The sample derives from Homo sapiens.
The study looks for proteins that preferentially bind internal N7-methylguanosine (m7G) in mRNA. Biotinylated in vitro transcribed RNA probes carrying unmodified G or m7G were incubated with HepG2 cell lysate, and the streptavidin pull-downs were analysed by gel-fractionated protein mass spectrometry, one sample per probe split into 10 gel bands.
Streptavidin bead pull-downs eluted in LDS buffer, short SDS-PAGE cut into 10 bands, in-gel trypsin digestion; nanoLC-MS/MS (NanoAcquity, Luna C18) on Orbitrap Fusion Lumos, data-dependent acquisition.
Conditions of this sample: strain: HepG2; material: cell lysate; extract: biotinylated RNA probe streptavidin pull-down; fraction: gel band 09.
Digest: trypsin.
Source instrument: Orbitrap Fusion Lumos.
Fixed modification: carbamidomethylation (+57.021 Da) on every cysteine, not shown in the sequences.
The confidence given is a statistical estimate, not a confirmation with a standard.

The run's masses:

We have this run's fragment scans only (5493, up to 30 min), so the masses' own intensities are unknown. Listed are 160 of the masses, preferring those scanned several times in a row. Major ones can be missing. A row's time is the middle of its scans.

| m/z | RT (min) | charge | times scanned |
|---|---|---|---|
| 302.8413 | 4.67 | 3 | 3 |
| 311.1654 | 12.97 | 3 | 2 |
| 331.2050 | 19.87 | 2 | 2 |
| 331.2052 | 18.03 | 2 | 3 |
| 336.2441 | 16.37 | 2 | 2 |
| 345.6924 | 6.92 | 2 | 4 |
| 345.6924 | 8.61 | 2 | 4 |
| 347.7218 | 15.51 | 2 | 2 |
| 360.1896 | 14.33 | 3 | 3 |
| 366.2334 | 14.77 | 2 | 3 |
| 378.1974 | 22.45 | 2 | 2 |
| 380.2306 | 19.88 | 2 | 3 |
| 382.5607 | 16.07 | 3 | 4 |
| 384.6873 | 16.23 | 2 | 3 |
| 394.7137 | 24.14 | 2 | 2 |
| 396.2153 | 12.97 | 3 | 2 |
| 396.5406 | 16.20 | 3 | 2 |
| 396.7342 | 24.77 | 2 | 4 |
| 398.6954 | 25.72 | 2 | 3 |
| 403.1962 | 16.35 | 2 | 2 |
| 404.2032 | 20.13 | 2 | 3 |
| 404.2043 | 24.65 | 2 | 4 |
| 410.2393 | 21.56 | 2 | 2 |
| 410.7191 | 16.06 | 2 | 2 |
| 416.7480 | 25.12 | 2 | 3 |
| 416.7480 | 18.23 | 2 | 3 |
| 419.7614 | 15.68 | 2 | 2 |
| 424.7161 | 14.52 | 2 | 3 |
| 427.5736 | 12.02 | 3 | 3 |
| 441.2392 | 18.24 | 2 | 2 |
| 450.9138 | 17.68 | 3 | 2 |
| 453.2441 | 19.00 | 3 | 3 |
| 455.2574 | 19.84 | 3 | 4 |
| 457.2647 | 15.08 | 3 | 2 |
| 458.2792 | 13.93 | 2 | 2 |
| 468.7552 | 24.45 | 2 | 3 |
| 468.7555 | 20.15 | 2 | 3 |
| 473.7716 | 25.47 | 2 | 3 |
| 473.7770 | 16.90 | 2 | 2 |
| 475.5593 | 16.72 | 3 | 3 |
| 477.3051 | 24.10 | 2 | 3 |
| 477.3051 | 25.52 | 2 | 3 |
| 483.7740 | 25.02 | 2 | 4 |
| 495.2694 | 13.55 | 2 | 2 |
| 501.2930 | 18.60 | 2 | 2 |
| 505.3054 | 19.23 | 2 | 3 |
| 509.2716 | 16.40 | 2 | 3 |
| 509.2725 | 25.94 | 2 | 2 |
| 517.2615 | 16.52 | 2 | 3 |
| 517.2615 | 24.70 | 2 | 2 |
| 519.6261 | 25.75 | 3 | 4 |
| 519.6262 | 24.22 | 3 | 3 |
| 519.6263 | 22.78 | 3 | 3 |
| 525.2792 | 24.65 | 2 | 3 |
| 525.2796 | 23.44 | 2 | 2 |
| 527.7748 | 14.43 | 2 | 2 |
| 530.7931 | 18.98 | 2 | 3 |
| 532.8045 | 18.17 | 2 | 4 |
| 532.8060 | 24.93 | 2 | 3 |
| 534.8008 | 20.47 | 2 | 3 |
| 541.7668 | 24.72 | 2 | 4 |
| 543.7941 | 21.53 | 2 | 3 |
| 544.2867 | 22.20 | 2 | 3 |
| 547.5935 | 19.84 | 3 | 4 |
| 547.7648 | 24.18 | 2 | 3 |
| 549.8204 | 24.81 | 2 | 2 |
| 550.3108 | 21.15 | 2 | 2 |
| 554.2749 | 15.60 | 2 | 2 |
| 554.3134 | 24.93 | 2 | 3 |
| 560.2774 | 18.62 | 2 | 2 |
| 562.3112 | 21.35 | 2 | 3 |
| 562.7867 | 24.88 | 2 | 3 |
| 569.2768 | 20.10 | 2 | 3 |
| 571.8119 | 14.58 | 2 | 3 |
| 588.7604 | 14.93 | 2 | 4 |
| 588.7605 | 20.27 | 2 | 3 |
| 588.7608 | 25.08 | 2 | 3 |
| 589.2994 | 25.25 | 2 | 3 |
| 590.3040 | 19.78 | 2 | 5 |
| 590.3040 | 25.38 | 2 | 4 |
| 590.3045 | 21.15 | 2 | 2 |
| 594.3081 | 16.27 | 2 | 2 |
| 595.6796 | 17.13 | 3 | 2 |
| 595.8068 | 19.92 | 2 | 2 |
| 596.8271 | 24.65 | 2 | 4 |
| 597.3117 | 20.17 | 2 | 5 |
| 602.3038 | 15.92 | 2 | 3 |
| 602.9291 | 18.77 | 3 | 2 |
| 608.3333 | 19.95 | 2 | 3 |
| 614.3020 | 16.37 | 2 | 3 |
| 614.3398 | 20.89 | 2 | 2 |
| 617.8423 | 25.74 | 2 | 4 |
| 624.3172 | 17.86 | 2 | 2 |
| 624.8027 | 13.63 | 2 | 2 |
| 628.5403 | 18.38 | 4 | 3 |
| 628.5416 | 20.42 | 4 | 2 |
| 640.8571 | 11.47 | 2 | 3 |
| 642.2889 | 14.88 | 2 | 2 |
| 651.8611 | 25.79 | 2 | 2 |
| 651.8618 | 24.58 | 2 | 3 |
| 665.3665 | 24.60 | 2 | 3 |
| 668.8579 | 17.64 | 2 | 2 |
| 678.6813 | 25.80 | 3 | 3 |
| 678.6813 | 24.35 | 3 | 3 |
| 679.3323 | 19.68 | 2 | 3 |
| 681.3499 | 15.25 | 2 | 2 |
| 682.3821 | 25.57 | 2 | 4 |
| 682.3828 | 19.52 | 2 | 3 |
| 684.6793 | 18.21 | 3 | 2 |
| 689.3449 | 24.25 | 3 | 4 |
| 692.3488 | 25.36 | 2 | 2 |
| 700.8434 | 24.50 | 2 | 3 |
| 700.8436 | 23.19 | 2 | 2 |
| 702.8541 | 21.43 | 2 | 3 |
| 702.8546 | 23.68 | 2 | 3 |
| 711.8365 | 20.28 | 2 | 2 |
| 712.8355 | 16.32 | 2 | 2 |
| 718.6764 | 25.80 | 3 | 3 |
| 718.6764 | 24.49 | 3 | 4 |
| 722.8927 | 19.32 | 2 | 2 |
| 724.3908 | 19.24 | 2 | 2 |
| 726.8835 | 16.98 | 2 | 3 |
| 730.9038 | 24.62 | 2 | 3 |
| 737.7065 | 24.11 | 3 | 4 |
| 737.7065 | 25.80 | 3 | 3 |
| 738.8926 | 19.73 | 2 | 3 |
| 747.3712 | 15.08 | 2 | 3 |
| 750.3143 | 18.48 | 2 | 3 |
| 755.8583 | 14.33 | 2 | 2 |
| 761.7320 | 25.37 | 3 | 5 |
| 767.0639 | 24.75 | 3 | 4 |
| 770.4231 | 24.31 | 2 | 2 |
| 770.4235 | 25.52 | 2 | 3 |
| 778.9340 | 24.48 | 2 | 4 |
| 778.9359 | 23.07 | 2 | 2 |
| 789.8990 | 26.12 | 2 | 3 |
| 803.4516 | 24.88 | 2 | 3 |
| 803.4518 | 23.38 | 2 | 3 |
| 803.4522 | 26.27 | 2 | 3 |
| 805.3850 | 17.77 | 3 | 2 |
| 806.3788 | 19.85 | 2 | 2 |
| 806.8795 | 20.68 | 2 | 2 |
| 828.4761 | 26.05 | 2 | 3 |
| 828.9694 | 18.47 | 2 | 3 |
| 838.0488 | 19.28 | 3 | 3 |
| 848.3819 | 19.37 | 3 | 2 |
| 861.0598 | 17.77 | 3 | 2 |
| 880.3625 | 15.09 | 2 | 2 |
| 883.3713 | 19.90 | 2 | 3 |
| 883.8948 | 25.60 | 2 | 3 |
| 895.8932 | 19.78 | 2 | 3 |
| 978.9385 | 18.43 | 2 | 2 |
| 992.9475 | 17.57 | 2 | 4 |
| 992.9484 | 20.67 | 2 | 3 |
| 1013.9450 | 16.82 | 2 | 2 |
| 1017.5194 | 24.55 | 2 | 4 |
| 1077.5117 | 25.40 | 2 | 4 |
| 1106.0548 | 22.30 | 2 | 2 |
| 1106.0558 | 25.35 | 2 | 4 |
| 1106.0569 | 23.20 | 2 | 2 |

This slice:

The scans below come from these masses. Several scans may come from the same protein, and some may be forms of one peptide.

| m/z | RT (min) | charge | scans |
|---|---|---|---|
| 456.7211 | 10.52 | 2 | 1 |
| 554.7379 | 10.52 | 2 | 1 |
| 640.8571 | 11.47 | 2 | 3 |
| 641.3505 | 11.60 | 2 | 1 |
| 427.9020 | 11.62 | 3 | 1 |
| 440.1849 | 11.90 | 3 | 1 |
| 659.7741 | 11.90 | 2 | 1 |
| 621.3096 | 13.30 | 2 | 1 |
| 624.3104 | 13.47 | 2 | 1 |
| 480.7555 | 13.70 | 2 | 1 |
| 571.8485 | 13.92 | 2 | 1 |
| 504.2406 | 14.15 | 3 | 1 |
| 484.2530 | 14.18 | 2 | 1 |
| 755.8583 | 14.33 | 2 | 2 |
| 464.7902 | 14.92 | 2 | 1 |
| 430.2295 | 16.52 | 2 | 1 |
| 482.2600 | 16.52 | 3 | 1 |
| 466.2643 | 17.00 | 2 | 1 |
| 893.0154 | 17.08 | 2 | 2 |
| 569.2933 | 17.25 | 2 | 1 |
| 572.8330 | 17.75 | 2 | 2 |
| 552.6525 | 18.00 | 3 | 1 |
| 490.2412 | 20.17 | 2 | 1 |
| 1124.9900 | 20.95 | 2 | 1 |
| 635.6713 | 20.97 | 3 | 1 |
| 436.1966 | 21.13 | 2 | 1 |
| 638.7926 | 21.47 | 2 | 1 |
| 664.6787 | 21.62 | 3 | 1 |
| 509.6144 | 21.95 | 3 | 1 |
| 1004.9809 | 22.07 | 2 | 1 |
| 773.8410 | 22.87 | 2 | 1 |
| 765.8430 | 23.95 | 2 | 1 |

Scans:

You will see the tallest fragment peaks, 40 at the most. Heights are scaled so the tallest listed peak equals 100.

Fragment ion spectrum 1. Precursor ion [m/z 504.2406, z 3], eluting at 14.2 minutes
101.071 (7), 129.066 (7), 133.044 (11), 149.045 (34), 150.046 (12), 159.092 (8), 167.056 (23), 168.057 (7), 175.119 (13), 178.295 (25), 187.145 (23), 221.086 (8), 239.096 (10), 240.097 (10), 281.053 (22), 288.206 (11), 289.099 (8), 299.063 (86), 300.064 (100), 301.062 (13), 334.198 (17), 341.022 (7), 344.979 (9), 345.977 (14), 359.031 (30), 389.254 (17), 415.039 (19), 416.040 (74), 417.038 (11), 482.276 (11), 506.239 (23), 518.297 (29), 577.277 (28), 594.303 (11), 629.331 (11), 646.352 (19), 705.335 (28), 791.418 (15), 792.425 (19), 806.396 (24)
Putative IDs: {"ARYN[Deamidated]AQCQETIR": "fairly confident"}
Peak labels:
518.297	y4
577.277	b5
705.335	b6
506.239	b4
646.352	y5
389.254	y3
175.119	y1
629.331	y5-NH3
288.206	y2
133.044	C(cam) immonium
101.071	Q immonium

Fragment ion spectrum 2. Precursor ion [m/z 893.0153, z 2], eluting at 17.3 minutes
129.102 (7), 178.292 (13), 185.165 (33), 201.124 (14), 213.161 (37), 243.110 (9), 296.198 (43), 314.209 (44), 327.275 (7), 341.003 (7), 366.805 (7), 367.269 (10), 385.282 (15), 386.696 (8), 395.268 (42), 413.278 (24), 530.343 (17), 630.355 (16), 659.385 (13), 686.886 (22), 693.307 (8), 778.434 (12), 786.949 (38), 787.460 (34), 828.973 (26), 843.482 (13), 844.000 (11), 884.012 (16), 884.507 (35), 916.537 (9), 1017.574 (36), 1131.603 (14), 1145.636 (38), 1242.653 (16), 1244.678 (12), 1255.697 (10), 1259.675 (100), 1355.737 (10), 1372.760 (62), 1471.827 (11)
Putative IDs: {"VLTVINQTQ[Deamidated]KENLRK": "fairly confident"}
Peak labels:
1259.675	y10
1372.760	y11
314.209	b3
296.198	b3-H2O
395.268	b4-H2O
786.949	y13++
1145.636	y9
213.161	b2
1017.574	y8
884.507	p-NH3++
185.165	a2
413.278	b4
686.886	y11++
530.343	y4
1242.653	y10-NH3
884.012	p-H2O++
385.282	a4
201.124	internal TV
659.385	y5
843.482	y14++
778.434	y13-NH3++
1471.827	y12
1355.737	y11-NH3
1255.697	b11
243.110	internal NQ
129.102	y1-H2O

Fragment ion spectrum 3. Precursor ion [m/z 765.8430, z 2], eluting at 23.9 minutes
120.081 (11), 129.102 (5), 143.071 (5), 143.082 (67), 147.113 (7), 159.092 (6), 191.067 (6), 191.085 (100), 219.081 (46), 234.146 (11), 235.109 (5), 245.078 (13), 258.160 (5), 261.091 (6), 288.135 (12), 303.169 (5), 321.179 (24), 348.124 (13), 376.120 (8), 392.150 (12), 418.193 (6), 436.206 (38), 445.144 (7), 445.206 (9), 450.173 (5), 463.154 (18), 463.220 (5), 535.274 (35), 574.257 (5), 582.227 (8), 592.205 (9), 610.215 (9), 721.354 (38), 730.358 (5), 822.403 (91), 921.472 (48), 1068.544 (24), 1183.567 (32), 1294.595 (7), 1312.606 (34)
Putative IDs: {"SMEDFVTWVDSSK": "confident"}
Peak labels:
191.085	a2
822.403	y7
921.472	y8
219.081	b2
721.354	y6
436.206	y4
535.274	y5
1312.606	y11
1183.567	y10
321.179	y3
1068.544	y9
463.154	b4
245.078	internal ED
348.124	b3
392.150	internal EDF
288.135	internal TW
120.081	F immonium
234.146	y2
610.215	b5
592.205	b5-H2O
582.227	a5
376.120	internal MED
147.113	y1
445.144	b4-H2O
1294.595	y11-H2O
261.091	internal ME
418.193	y4-H2O
159.092	W immonium
463.220	internal DFVT
129.102	y1-H2O
303.169	y3-H2O

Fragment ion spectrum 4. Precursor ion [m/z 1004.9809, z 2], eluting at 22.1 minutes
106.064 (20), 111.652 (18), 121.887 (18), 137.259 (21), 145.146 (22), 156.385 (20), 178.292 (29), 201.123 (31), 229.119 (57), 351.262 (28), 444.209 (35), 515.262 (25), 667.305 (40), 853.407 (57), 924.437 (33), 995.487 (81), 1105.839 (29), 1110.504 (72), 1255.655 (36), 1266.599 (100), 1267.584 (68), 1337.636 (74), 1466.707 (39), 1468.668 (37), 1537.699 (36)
Putative IDs: {"EVVGSAEAGVDAASVSEEFR": "fairly confident"}
Peak labels:
1266.599	y12
995.487	y9
1337.636	y13
1110.504	y10
229.119	b2
853.407	y7
667.305	y5
924.437	y8
201.123	a2

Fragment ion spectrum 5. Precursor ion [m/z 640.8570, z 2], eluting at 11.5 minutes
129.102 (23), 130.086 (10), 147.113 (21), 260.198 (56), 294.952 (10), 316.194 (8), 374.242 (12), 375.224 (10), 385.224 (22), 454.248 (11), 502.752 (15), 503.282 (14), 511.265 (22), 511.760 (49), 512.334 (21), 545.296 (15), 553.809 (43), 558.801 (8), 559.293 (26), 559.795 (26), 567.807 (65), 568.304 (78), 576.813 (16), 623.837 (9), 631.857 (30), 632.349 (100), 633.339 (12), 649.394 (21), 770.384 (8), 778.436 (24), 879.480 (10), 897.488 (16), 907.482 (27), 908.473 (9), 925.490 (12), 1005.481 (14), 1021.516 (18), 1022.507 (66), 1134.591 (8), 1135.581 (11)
Putative IDs: {"RLNKHEENLK": "confident"}
Peak labels:
632.349	p-NH3++
568.304	b9++ iso1
567.807	b9++
260.198	y2
553.809	y9-H2O++
631.857	p-H2O++
907.482	b7
559.795	b9-NH3++ iso1
559.293	b9-NH3++
778.436	b6
129.102	y1-H2O
511.265	b8++
147.113	y1
512.334	b4
649.394	b5
1021.516	b8
897.488	y7
502.752	b8-NH3++
503.282	y4
374.242	y3
454.248	b7++
879.480	y7-H2O
130.086	y1-NH3
316.194	b5-H2O++
1134.591	b9
558.801	b9-H2O++

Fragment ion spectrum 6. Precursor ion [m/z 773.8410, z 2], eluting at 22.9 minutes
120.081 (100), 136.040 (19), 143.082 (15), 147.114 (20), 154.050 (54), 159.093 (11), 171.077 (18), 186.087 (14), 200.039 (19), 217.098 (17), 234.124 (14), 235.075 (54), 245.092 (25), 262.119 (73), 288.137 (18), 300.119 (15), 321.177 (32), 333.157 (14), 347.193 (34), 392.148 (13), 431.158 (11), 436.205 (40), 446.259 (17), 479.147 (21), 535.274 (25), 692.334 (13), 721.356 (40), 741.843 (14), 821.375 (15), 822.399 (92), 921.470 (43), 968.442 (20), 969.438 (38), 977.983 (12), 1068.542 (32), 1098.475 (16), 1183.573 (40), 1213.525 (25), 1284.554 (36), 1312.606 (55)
Compared with scan 3, this peptide measures about 16.00 Da heavier. Recurring here: scan 3's y4, y5, y6, y7, y8, y9, y10 and y11. Moved by the same mass: scan 3's b2 to 235.075, b4 to 479.147.
Putative IDs: {"SM[Oxidation]EDFVTWVDSSK": "confident"}
Peak labels:
120.081	F immonium
822.399	y7
1312.606	y11
235.075	b2
921.470	y8
436.205	y4
1183.573	y10
721.356	y6
321.177	y3
1068.542	y9
535.274	y5
479.147	b4
147.114	y1
171.077	b2-CH4SO
288.137	internal TW
300.119	b3-CH4SO
741.843	p-CH4SO++
392.148	internal EDF
159.093	W immonium
Further peaks fit a co-eluting peptide: FNADEFEDMVAEK [z=2] - b2 262.119, b3 333.157, y3 347.193, y4 446.259, y6 692.334, y7 821.375, y8 968.442

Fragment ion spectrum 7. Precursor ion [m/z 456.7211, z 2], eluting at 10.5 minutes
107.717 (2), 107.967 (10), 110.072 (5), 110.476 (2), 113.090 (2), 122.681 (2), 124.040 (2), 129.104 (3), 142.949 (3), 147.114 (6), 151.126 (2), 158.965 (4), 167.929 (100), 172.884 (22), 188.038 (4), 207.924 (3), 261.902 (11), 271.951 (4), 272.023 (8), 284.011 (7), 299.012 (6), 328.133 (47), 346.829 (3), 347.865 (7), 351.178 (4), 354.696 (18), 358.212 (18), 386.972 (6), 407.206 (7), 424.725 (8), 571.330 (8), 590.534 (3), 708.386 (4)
Putative IDs: {"GM[Oxidation]HGGVPGGK": "fairly confident"}
Peak labels:
358.212	y4
354.696	y8++
571.330	y7
424.725	p-CH4SO++
147.114	y1
110.072	H immonium
708.386	y8
129.104	y1-H2O

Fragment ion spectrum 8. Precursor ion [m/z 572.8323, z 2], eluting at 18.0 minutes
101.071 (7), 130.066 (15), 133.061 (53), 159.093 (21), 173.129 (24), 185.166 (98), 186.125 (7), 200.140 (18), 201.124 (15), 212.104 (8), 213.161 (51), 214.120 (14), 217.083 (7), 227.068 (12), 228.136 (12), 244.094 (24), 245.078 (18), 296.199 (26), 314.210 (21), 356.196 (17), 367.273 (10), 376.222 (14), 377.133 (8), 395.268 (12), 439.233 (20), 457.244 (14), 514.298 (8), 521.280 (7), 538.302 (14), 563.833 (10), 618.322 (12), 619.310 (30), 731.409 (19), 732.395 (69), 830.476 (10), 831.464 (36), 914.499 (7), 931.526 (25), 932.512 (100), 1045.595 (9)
Against scan 2, this peptide measures about 640.37 Da lighter. The peaks in common include that scan's b2 and b3. Shifted by that mass: scan 2's y10 to 619.310 (y5 here), y11 to 732.395 (y6 here), y12 to 831.464 (y7 here).
Putative IDs: {"VLTVINQ[Deamidated]TQK": "tentative", "VLTVIN[Deamidated]QTQK": "tentative"}
The site of the modification is ambiguous.
Peak labels for the first candidate:
932.512	y8
185.166	a2
732.395	y6
213.161	b2
831.464	y7
619.310	y5
296.199	b3-H2O
173.129	internal TV-CO
244.094	internal NQ[Deamidated]
314.210	b3
200.140	internal IN-CO
201.124	internal TV
376.222	y3
395.268	b4-H2O
228.136	internal IN
563.833	p-H2O++
1045.595	y9
514.298	y9-H2O++
101.071	Q immonium
914.499	y8-H2O

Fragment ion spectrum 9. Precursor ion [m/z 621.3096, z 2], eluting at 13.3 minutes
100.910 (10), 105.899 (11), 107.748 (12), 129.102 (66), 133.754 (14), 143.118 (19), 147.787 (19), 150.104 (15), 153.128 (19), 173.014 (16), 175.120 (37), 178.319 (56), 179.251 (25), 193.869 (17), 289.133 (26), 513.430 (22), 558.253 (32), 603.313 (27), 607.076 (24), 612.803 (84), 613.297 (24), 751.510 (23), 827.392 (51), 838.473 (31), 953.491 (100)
Putative IDs: {"CKDCYLVKR": "fairly confident"}
Peak labels:
953.491	y7
612.803	p-NH3++
175.120	y1
838.473	y6
289.133	b2

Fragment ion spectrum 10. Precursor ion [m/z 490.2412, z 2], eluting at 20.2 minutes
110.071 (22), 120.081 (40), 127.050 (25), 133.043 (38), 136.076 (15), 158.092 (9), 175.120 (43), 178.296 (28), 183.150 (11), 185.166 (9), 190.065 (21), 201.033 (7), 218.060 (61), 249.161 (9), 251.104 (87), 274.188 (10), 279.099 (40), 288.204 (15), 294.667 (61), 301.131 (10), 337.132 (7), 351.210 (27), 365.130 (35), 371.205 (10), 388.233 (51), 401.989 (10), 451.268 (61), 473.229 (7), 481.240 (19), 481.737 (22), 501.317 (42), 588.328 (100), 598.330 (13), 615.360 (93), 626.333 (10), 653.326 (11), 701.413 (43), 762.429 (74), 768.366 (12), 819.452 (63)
Putative IDs: {"CGFNINVR": "confident"}
Peak labels:
615.360	y5
762.429	y6
819.452	y7
218.060	b2
388.233	y3
175.120	y1
501.317	y4
120.081	F immonium
133.043	a1
365.130	b3
481.737	p-NH3++
190.065	a2
481.240	p-H2O++
598.330	y5-NH3
274.188	y2
371.205	y3-NH3
158.092	y1-NH3
337.132	a3

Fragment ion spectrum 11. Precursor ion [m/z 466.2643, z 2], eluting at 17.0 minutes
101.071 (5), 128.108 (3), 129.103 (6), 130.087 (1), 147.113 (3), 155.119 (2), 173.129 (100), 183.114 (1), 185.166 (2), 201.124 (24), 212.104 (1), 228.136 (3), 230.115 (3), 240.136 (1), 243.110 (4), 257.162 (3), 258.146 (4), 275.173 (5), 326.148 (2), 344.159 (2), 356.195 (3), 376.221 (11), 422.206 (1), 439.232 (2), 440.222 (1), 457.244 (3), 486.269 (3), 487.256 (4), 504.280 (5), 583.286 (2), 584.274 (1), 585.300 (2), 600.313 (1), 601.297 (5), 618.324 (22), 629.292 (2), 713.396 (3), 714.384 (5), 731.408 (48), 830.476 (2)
Putative IDs: {"TVINQTQK": "confident"}
Peak labels:
173.129	a2
731.408	y6
201.124	b2
618.324	y5
376.221	y3
129.103	y1-H2O
101.071	Q immonium
714.384	y6-NH3
504.280	y4
275.173	y2
601.297	y5-NH3
487.256	y4-NH3
243.110	internal NQ
258.146	y2-NH3
230.115	internal QT
356.195	internal INQ
147.113	y1
228.136	internal IN
257.162	y2-H2O
457.244	internal INQT
486.269	y4-H2O
713.396	y6-H2O
830.476	y7
326.148	internal NQT-H2O
344.159	internal NQT
212.104	internal QT-H2O
183.114	b2-H2O
600.313	y5-H2O
130.087	y1-NH3

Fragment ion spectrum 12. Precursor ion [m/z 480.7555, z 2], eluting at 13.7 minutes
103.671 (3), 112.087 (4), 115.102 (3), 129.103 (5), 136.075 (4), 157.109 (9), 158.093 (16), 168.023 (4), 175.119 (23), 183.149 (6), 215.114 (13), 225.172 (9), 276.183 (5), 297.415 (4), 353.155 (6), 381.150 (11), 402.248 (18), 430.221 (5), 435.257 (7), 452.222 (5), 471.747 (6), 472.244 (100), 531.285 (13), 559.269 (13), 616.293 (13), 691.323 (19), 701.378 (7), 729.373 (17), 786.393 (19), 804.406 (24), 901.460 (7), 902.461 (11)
Putative IDs: {"RICEGLGR": "confident"}
Peak labels:
472.244	p-NH3++
804.406	y7
175.119	y1
786.393	b7
691.323	y6
402.248	y4
729.373	b6
158.093	y1-NH3
616.293	b5
559.269	b4
215.114	y2-NH3
531.285	y5
157.109	y1-H2O
701.378	a6
471.747	p-H2O++
430.221	b3
112.087	R-NH3 immonium

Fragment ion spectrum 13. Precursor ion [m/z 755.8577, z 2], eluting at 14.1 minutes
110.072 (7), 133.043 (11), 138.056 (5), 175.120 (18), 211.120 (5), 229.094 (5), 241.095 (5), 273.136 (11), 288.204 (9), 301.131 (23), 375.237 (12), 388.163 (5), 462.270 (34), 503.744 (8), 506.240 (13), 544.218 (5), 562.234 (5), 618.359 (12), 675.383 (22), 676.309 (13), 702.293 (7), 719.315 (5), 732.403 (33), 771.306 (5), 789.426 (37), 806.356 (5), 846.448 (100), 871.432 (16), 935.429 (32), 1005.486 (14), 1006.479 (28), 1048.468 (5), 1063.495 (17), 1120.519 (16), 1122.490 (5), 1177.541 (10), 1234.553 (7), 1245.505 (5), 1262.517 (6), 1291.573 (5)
Same neutral mass as scan 1, in a different charge state and at about the same time. Shared peaks include that scan's b4, y1 and y2.
Putative IDs: {"ARYN[Deamidated]AQCQETIR": "leaning"}
Peak labels:
175.120	y1
1120.519	y9
1005.486	y8
506.240	b4
133.043	C(cam) immonium
288.204	y2
1122.490	b9
211.120	b2-NH3

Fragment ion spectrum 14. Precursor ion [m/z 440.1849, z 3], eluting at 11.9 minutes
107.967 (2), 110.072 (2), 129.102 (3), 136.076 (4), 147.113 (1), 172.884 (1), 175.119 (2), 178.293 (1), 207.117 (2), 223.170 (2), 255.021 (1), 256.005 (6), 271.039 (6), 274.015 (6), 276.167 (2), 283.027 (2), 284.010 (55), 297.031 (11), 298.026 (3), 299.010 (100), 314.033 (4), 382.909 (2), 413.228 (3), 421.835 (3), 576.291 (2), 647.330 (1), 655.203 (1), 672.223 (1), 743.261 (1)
Putative IDs: {"CGHEGMAYHTR": "fairly confident"}
Peak labels:
136.076	Y immonium
413.228	y3
110.072	H immonium
576.291	y4
276.167	y2
175.119	y1
207.117	y3++
647.330	y5
743.261	b7
672.223	b6

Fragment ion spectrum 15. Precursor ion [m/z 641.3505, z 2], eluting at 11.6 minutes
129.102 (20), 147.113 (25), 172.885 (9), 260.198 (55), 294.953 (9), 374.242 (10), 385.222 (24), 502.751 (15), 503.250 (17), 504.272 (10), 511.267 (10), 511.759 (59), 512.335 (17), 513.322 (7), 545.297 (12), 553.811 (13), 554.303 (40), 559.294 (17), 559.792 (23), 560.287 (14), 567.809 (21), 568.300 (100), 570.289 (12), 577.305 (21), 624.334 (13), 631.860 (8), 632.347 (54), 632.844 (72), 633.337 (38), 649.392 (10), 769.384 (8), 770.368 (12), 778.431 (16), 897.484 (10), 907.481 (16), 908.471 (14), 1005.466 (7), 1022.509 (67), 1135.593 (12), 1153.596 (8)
Compared with scan 5, the neutral mass is about 0.99 Da heavier. The peaks in common include scan 5's b4, b5, b6, b7, y1 and y2. Moved by the same mass, divided by the ion's charge: scan 5's b8 to 1022.509, b8++ to 511.759, b9 to 1135.593, b9++ to 568.300, y4 to 504.272.
Putative IDs: {"RLNKHEEN[Deamidated]LK": "fairly confident"}
Peak labels:
568.300	b9++
632.844	p-NH3++
1022.509	b8
511.759	b8++
260.198	y2
632.347	p-H2O++
554.303	y9-H2O++
147.113	y1
559.792	b9-NH3++
129.102	y1-H2O
503.250	b8-NH3++
559.294	b9-H2O++
512.335	b4
907.481	b7
778.431	b6
502.751	b8-H2O++
1135.593	b9
770.368	y6
649.392	b5
504.272	y4

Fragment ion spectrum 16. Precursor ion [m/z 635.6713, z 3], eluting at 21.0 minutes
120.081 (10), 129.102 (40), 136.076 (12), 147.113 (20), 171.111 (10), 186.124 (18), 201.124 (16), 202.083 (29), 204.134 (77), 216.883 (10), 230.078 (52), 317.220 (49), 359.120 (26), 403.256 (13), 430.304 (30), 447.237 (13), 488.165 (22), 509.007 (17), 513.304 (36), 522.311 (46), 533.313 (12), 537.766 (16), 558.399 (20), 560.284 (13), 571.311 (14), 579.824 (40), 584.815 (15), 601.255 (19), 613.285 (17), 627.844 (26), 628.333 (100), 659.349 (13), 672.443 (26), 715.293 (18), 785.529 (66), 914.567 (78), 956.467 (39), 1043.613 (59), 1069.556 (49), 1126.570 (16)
Putative IDs: not identified

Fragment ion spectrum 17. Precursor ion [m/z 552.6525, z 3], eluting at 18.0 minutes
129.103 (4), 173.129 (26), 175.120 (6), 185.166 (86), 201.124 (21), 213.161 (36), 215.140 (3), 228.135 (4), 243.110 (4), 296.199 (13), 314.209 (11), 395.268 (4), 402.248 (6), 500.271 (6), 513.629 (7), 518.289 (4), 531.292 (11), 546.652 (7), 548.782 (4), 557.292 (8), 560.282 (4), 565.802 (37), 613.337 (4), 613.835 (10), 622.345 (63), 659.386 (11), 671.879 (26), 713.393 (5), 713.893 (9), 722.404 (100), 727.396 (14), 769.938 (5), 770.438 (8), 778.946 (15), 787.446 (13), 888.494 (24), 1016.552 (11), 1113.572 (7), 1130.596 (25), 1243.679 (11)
Relative to scan 2, this peptide measures about 129.08 Da lighter. Recurring here: scan 2's b2 and b3. Moved by the same mass, divided by the ion's charge: scan 2's y8 to 888.494 (y7 here), y9 to 1016.552 (y8 here), y10 to 1130.596 (y9 here), y11 to 1243.679 (y10 here), y11++ to 622.345 (y10++ here).
Putative IDs: {"VLTVINQTQKENLR": "confident"}
Peak labels:
722.404	y12++
185.166	a2
622.345	y10++
565.802	y9++
213.161	b2
671.879	y11++
173.129	internal TV-CO
1130.596	y9
888.494	y7
201.124	internal TV
778.946	y13++
296.199	b3-H2O
787.446	y6
659.386	y5
531.292	y4
1243.679	y10
314.209	b3
1016.552	y8
613.835	y10-NH3++
713.893	y12-NH3++
770.438	y13-NH3++
557.292	y9-NH3++
546.652	p-H2O+++
1113.572	y9-NH3
402.248	y3
175.120	y1
500.271	y8-NH3++
769.938	y13-H2O++
713.393	y12-H2O++
228.135	internal IN
243.110	internal NQ
613.337	y10-H2O++
395.268	b4-H2O
215.140	internal LT

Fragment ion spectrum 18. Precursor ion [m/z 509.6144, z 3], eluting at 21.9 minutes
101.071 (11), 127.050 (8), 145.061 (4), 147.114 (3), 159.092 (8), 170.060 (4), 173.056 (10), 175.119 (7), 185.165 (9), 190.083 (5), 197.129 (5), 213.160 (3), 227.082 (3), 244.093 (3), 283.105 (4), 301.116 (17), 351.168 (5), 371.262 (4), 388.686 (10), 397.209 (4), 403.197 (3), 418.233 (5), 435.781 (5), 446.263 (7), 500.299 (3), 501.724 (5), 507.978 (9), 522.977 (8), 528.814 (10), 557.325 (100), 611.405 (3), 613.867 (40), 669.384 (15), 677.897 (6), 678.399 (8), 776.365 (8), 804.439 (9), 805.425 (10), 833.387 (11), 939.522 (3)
Putative IDs: {"GDQLGGEELALLRR": "confident"}
Peak labels:
557.325	y10++
613.867	y11++
301.116	b3
669.384	y12-NH3++
101.071	Q immonium
528.814	y9++
173.056	b2
678.399	y12++ iso1
175.119	y1
677.897	y12++
435.781	y7++
145.061	a2
371.262	y6++
283.105	b3-H2O
611.405	y5-NH3
244.093	internal DQ
500.299	y8++

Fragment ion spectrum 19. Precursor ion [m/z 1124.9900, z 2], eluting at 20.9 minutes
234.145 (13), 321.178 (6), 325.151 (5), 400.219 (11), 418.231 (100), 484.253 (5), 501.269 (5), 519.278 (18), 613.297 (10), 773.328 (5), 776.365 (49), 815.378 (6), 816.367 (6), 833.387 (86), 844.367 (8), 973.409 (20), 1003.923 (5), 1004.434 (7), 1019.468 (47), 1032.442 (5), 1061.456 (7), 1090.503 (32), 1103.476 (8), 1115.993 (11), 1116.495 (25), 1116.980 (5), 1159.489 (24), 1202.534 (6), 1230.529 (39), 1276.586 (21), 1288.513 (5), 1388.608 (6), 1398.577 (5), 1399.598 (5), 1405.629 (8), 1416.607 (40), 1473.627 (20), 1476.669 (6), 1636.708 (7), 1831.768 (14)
Putative IDs: {"KGGPGSECAEWAWGPCTPSSK": "confident"}
Peak labels:
418.231	y4
833.387	y8
776.365	y7
1019.468	y9
1416.607	b13
1230.529	b12
1090.503	y10
1116.495	p-H2O++ iso1
1159.489	b11
1276.586	y11
973.409	b10
1473.627	b14
519.278	y5
1831.768	b17
234.145	y2
400.219	y4-H2O
1115.993	p-H2O++
613.297	b7
844.367	b9
1405.629	y12
1636.708	y14
321.178	y3
1202.534	a12
816.367	y8-NH3
815.378	y8-H2O
1476.669	y13
1388.608	y12-NH3
1003.923	y18++
1032.442	y19++
484.253	b6
773.328	b8
501.269	y5-H2O

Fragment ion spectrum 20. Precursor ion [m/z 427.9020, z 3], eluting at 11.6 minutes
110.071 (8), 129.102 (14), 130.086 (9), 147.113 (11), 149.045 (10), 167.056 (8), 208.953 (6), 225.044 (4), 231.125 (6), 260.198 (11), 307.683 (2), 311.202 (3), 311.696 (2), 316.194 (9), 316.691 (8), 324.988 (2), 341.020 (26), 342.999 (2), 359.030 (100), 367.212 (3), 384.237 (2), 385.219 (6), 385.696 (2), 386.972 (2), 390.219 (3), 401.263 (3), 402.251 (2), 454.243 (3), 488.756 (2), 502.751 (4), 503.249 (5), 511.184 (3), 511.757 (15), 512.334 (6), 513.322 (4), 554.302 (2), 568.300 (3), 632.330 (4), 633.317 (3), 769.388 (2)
Same neutral mass as scan 15, in a different charge state and at about the same time. The peaks in common include scan 15's b4, b8++, b9++, y1 and y2.
Putative IDs: {"RLNKHEEN[Deamidated]LK": "leaning", "RLN[Deamidated]KHEENLK": "doubtful"}
The site of the modification is ambiguous.
Peak labels for the first candidate:
511.757	b8++
129.102	y1-H2O
147.113	y1
260.198	y2
316.194	b5-H2O++
130.086	y1-NH3
110.071	H immonium
316.691	b5-NH3++
512.334	b4
503.249	b8-NH3++
502.751	b8-H2O++
633.317	y5
568.300	b9++
454.243	b7++
511.184	internal HEEN[Deamidated]
367.212	b3-NH3
384.237	b3
554.302	y9-H2O++

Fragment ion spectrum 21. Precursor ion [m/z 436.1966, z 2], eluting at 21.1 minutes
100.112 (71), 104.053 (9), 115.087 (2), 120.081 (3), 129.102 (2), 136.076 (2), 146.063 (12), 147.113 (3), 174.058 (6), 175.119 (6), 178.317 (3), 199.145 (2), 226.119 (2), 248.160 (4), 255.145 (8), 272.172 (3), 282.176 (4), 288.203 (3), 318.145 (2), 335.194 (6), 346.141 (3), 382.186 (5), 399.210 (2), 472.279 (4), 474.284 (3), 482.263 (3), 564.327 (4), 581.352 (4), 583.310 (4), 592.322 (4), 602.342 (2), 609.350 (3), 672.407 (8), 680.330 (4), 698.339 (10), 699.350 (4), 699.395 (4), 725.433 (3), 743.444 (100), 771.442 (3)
Putative IDs: {"[Acetyl]-MDTFSTK": "confident"}
Peak labels:
146.063	a1
698.339	y6
104.053	M immonium
174.058	b1
335.194	y3
680.330	y6-H2O
583.310	y5
248.160	y2
482.263	y4
120.081	F immonium
147.113	y1
129.102	y1-H2O

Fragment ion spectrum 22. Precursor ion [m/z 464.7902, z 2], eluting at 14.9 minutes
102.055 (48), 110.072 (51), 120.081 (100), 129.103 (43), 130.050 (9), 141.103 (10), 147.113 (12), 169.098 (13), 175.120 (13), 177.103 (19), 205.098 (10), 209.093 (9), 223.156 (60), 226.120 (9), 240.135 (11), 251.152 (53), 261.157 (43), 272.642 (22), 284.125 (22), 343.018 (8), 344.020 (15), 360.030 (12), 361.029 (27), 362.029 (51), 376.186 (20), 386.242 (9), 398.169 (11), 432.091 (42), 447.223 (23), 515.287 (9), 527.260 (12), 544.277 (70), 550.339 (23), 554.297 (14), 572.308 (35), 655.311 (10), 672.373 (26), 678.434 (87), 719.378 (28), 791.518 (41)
Putative IDs: {"HLKIVYR": "fairly confident"}
Peak labels:
678.434	y5
223.156	a2
251.152	b2
110.072	H immonium
791.518	y6
550.339	y4
175.120	y1

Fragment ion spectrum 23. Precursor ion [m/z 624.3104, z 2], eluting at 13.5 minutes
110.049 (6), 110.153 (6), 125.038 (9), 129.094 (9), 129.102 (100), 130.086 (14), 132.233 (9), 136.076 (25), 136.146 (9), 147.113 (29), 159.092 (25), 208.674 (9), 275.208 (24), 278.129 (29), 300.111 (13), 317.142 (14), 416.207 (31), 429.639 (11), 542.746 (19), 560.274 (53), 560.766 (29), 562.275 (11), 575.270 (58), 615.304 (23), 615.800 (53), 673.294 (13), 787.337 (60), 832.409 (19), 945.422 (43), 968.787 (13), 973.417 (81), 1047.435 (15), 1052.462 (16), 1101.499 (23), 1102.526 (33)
Putative IDs: {"CRVPCNWKK": "confident"}
Peak labels:
129.102	y1-H2O
973.417	b7
787.337	b6
615.800	p-NH3++
945.422	a7
416.207	b3
147.113	y1
159.092	W immonium
275.208	y2
615.304	p-H2O++
1101.499	b8
542.746	b8-NH3++
832.409	y6
317.142	b2
130.086	y1-NH3
673.294	b5
300.111	b2-NH3

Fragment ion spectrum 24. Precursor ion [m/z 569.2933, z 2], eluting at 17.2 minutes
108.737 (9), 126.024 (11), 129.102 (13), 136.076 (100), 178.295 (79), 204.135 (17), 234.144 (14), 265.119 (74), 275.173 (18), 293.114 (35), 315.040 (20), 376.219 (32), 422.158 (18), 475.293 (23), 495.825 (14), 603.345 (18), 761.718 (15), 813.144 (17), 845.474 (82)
Putative IDs: {"YEELQVTAGK": "fairly confident", "YEELQSLAGK": "doubtful"}
Another sequence also explains some of the peaks.
Peak labels for the first candidate:
136.076	Y immonium
845.474	y8
265.119	a2
293.114	b2
376.219	y4
475.293	y5
603.345	y6
275.173	y3
422.158	b3
204.135	y2
129.102	y1-H2O

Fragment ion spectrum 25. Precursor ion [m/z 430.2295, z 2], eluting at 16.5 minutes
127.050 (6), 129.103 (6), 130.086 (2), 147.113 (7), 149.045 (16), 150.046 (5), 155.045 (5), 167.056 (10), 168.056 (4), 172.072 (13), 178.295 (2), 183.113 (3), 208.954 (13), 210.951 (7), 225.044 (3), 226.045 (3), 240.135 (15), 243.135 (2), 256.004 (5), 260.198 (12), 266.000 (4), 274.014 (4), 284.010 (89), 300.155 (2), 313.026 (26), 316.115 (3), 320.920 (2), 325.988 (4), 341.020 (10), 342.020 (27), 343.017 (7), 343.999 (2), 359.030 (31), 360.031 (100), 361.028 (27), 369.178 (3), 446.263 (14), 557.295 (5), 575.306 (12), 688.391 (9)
Putative IDs: {"GNLEGELK": "confident"}
Peak labels:
446.263	y4
172.072	b2
260.198	y2
575.306	y5
688.391	y6
147.113	y1
129.103	y1-H2O
557.295	y5-H2O
155.045	b2-NH3
130.086	y1-NH3

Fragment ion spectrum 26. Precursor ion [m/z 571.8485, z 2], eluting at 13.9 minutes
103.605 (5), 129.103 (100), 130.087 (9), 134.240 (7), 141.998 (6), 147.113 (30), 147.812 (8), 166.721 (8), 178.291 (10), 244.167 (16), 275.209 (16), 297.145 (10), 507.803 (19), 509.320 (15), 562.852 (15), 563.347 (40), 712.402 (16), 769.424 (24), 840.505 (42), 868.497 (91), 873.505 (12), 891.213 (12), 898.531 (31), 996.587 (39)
Putative IDs: {"LRAEIEGVKK": "confident"}
Peak labels:
129.103	y1-H2O
868.497	b8
996.587	b9
147.113	y1
769.424	b7
275.209	y2
712.402	b6
873.505	y8
130.087	y1-NH3

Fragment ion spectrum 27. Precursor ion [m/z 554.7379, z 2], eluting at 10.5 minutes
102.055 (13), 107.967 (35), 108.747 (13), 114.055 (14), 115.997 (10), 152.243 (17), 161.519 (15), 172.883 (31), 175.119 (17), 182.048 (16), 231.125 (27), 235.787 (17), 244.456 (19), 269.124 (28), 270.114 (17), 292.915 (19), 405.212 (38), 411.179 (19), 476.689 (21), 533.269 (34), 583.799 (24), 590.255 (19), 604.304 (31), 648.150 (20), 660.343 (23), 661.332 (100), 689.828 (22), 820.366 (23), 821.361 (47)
Putative IDs: {"EGTCGAQTQ[Deamidated]R": "leaning", "EGTCGAQ[Deamidated]TQR": "doubtful"}
The site of the modification is ambiguous.
Peak labels for the first candidate:
661.332	y6
821.361	y7
405.212	y3
533.269	y4
604.304	y5
411.179	y7++
175.119	y1
270.114	b3-H2O
102.055	a1

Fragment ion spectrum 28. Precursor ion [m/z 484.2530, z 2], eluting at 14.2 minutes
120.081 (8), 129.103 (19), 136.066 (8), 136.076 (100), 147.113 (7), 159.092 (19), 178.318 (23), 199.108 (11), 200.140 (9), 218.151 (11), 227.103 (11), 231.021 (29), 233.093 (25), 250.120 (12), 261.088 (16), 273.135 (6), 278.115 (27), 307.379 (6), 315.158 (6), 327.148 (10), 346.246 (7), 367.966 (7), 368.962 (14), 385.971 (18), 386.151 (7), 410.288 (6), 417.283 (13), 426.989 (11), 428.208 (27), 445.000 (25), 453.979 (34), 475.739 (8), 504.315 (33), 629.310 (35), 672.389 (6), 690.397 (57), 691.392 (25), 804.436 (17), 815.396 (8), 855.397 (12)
Putative IDs: {"YNWSAKAK": "confident"}
Peak labels:
136.076	Y immonium
690.397	y6
504.315	y5
278.115	b2
129.103	y1-H2O
159.092	W immonium
804.436	y7
261.088	b2-NH3
417.283	y4
250.120	a2
218.151	y2
200.140	y2-H2O
475.739	p-NH3++
346.246	y3
147.113	y1
672.389	y6-H2O

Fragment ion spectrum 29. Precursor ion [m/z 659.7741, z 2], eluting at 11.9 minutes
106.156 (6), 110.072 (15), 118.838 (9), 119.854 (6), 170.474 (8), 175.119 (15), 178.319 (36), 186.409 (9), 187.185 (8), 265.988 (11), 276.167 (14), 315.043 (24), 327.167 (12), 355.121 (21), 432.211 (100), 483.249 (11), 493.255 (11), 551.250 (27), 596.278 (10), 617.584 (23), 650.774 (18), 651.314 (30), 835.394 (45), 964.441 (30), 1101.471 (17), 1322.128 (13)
Putative IDs: {"CGHEGMAYHTR": "confident"}
Peak labels:
835.394	y7
964.441	y8
551.250	y9++
355.121	b3
650.774	p-H2O++
175.119	y1
110.072	H immonium
276.167	y2

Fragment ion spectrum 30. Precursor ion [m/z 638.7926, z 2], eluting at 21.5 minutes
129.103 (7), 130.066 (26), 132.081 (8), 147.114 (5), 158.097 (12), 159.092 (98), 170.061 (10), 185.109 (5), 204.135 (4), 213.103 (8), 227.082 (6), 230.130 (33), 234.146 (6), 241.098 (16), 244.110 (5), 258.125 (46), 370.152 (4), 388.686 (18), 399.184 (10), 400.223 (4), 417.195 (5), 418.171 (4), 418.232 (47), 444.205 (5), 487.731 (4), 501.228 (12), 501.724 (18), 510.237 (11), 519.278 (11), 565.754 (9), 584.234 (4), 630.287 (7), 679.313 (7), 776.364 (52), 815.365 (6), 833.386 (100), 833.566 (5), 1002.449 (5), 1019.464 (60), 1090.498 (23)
Relative to scan 19, this peptide measures about 972.39 Da lighter. The peaks in common include that scan's y2, y4, y5, y7, y8, y9 and y10. Shifted by that mass: scan 19's b13 to 444.205 (b3 here), b14 to 501.228 (b4 here).
Putative IDs: {"WAWGPCTPSSK": "confident"}
Peak labels:
833.386	y8
159.092	W immonium
1019.464	y9
776.364	y7
418.232	y4
258.125	b2
230.130	a2
1090.498	y10
501.724	y9-NH3++
388.686	y7++
501.228	b4
510.237	y9++
519.278	y5
679.313	y6
129.103	y1-H2O
630.287	p-NH3++
234.146	y2
244.110	internal WG
147.114	y1
444.205	b3
1002.449	y9-NH3
417.195	y8++
400.223	y4-H2O

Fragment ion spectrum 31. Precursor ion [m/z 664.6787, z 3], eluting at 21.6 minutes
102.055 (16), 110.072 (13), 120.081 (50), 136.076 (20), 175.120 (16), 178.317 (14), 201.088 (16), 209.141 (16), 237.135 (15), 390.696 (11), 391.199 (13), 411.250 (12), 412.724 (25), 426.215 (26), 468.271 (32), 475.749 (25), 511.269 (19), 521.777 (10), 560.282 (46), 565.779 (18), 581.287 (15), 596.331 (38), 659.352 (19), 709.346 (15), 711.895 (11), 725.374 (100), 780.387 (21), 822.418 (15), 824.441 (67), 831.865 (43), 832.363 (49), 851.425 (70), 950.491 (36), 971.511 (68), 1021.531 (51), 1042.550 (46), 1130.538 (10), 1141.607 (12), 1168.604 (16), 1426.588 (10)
Putative IDs: {"MAQHLQAAVAFVEQGHVR": "confident"}
Peak labels:
725.374	y6
851.425	b8
971.511	y8
824.441	y7
1021.531	b10
120.081	F immonium
1042.550	y9
596.331	y5
950.491	b9
468.271	y4
426.215	b8++
475.749	b9++
412.724	y7++
780.387	b7
511.269	b10++
209.141	internal HV-CO
102.055	E immonium
1168.604	b11
175.120	y1
709.346	b6
237.135	internal HV
581.287	b5
110.072	H immonium
1141.607	y10
411.250	y3
390.696	b7++
521.777	y9++

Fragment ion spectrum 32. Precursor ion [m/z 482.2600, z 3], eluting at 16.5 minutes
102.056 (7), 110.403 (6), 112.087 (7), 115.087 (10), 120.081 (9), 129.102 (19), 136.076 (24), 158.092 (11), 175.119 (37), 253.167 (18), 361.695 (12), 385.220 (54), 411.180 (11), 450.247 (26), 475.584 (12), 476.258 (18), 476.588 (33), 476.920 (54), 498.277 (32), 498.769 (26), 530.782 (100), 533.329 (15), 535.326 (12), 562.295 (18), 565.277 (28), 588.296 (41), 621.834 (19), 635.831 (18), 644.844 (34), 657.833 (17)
Putative IDs: {"LRDLPERDQFR": "confident"}
Peak labels:
530.782	y8++
385.220	b3
476.920	p-NH3+++ iso1
588.296	y9++
175.119	y1
476.588	p-NH3+++
565.277	y4
450.247	y3
635.831	b10++
253.167	b2-NH3
562.295	b9++
476.258	p-H2O+++
657.833	y10-NH3++
158.092	y1-NH3
120.081	F immonium
112.087	R-NH3 immonium
102.056	E immonium

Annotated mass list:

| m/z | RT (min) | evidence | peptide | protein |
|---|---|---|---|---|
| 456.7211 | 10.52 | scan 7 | GM[Oxidation]HGGVPGGK | LACRT |
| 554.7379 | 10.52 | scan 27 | EGTCGAQTQ[Deamidated]R (site uncertain) | MDK |
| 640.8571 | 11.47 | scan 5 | RLNKHEENLK | RPL35 |
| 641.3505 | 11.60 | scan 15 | RLNKHEEN[Deamidated]LK | RPL35 |
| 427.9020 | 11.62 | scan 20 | RLNKHEEN[Deamidated]LK (site uncertain) | RPL35 |
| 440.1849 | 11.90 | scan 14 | CGHEGMAYHTR | POLR1H |
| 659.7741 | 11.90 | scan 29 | CGHEGMAYHTR | POLR1H |
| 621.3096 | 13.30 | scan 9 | CKDCYLVKR | MRPL36 |
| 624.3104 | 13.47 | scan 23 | CRVPCNWKK | MDK |
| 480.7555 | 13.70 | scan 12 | RICEGLGR | TNFAIP8L1 |
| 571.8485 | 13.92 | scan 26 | LRAEIEGVKK | KRT3 (or a close relative), a contaminant |
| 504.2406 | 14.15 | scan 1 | ARYN[Deamidated]AQCQETIR | MDK |
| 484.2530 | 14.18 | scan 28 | YNWSAKAK | RPL37 |
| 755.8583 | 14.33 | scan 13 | ARYN[Deamidated]AQCQETIR (uncertain) | MDK, if the peptide is right |
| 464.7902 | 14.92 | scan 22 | HLKIVYR | RPL37 |
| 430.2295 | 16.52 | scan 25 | GNLEGELK | KRT76 (or a close relative), a contaminant |
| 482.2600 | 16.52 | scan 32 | LRDLPERDQFR | IMP3 |
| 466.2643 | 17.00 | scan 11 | TVINQTQK | RPL35 |
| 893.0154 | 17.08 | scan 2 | VLTVINQTQ[Deamidated]KENLRK | RPL35 |
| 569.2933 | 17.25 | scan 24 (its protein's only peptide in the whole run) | YEELQVTAGK | KRT79 (or a close relative), a contaminant (rests on one peptide) |
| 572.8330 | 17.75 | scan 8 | VLTVINQ[Deamidated]TQK (site uncertain) | RPL35 |
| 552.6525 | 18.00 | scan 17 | VLTVINQTQKENLR | RPL35 |
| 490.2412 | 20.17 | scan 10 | CGFNINVR | POLR1H |
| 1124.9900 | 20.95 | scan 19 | KGGPGSECAEWAWGPCTPSSK | MDK |
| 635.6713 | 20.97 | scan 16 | not assigned | - |
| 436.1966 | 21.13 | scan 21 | [Acetyl]-MDTFSTK | TNFAIP8L1 |
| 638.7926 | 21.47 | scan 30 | WAWGPCTPSSK | MDK |
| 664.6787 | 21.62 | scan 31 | MAQHLQAAVAFVEQGHVR | IMP3 |
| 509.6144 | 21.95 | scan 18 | GDQLGGEELALLRR | TNFAIP8L1 |
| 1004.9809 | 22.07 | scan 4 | EVVGSAEAGVDAASVSEEFR | SERPINB14 of Gallus gallus, a contaminant |
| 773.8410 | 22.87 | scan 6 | SM[Oxidation]EDFVTWVDSSK | IMP3 |
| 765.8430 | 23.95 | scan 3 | SMEDFVTWVDSSK | IMP3 |

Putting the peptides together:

- Scans 1, 19, 23, 27 and 30: 5 peptides of Midkine (MDK, P21741). These scans cover residues 30-50, 58-67, 70-78 and 110-121 of its 143 residues. Scan 13 may belong here too.
- Scans 2, 5, 8, 11, 15, 17 and 20: 5 peptides of Large ribosomal subunit protein uL29 (RPL35, P42766). These scans cover residues 57-71 and 94-103 of its 123 residues.
- Scans 3, 6, 31 and 32: 3 peptides of U3 small nucleolar ribonucleoprotein protein IMP3 (IMP3, Q9NV31). These scans cover residues 62-72, 120-137 and 153-165 of its 184 residues.
- Scans 10, 14 and 29: 2 peptides of DNA-directed RNA polymerase I subunit RPA12 (POLR1H, Q9P1U0). These scans cover residues 41-48 and 90-100 of its 126 residues.
- Scans 12, 18 and 21: 3 peptides of Tumor necrosis factor alpha-induced protein 8-like protein 1 (TNFAIP8L1, Q8WVP5). These scans cover residues 1-7, 76-89 and 172-179 of its 186 residues.
- Scans 22 and 28: 2 peptides of Large ribosomal subunit protein eL37 (RPL37, P61927). These scans cover residues 47-54 and 66-72 of its 97 residues.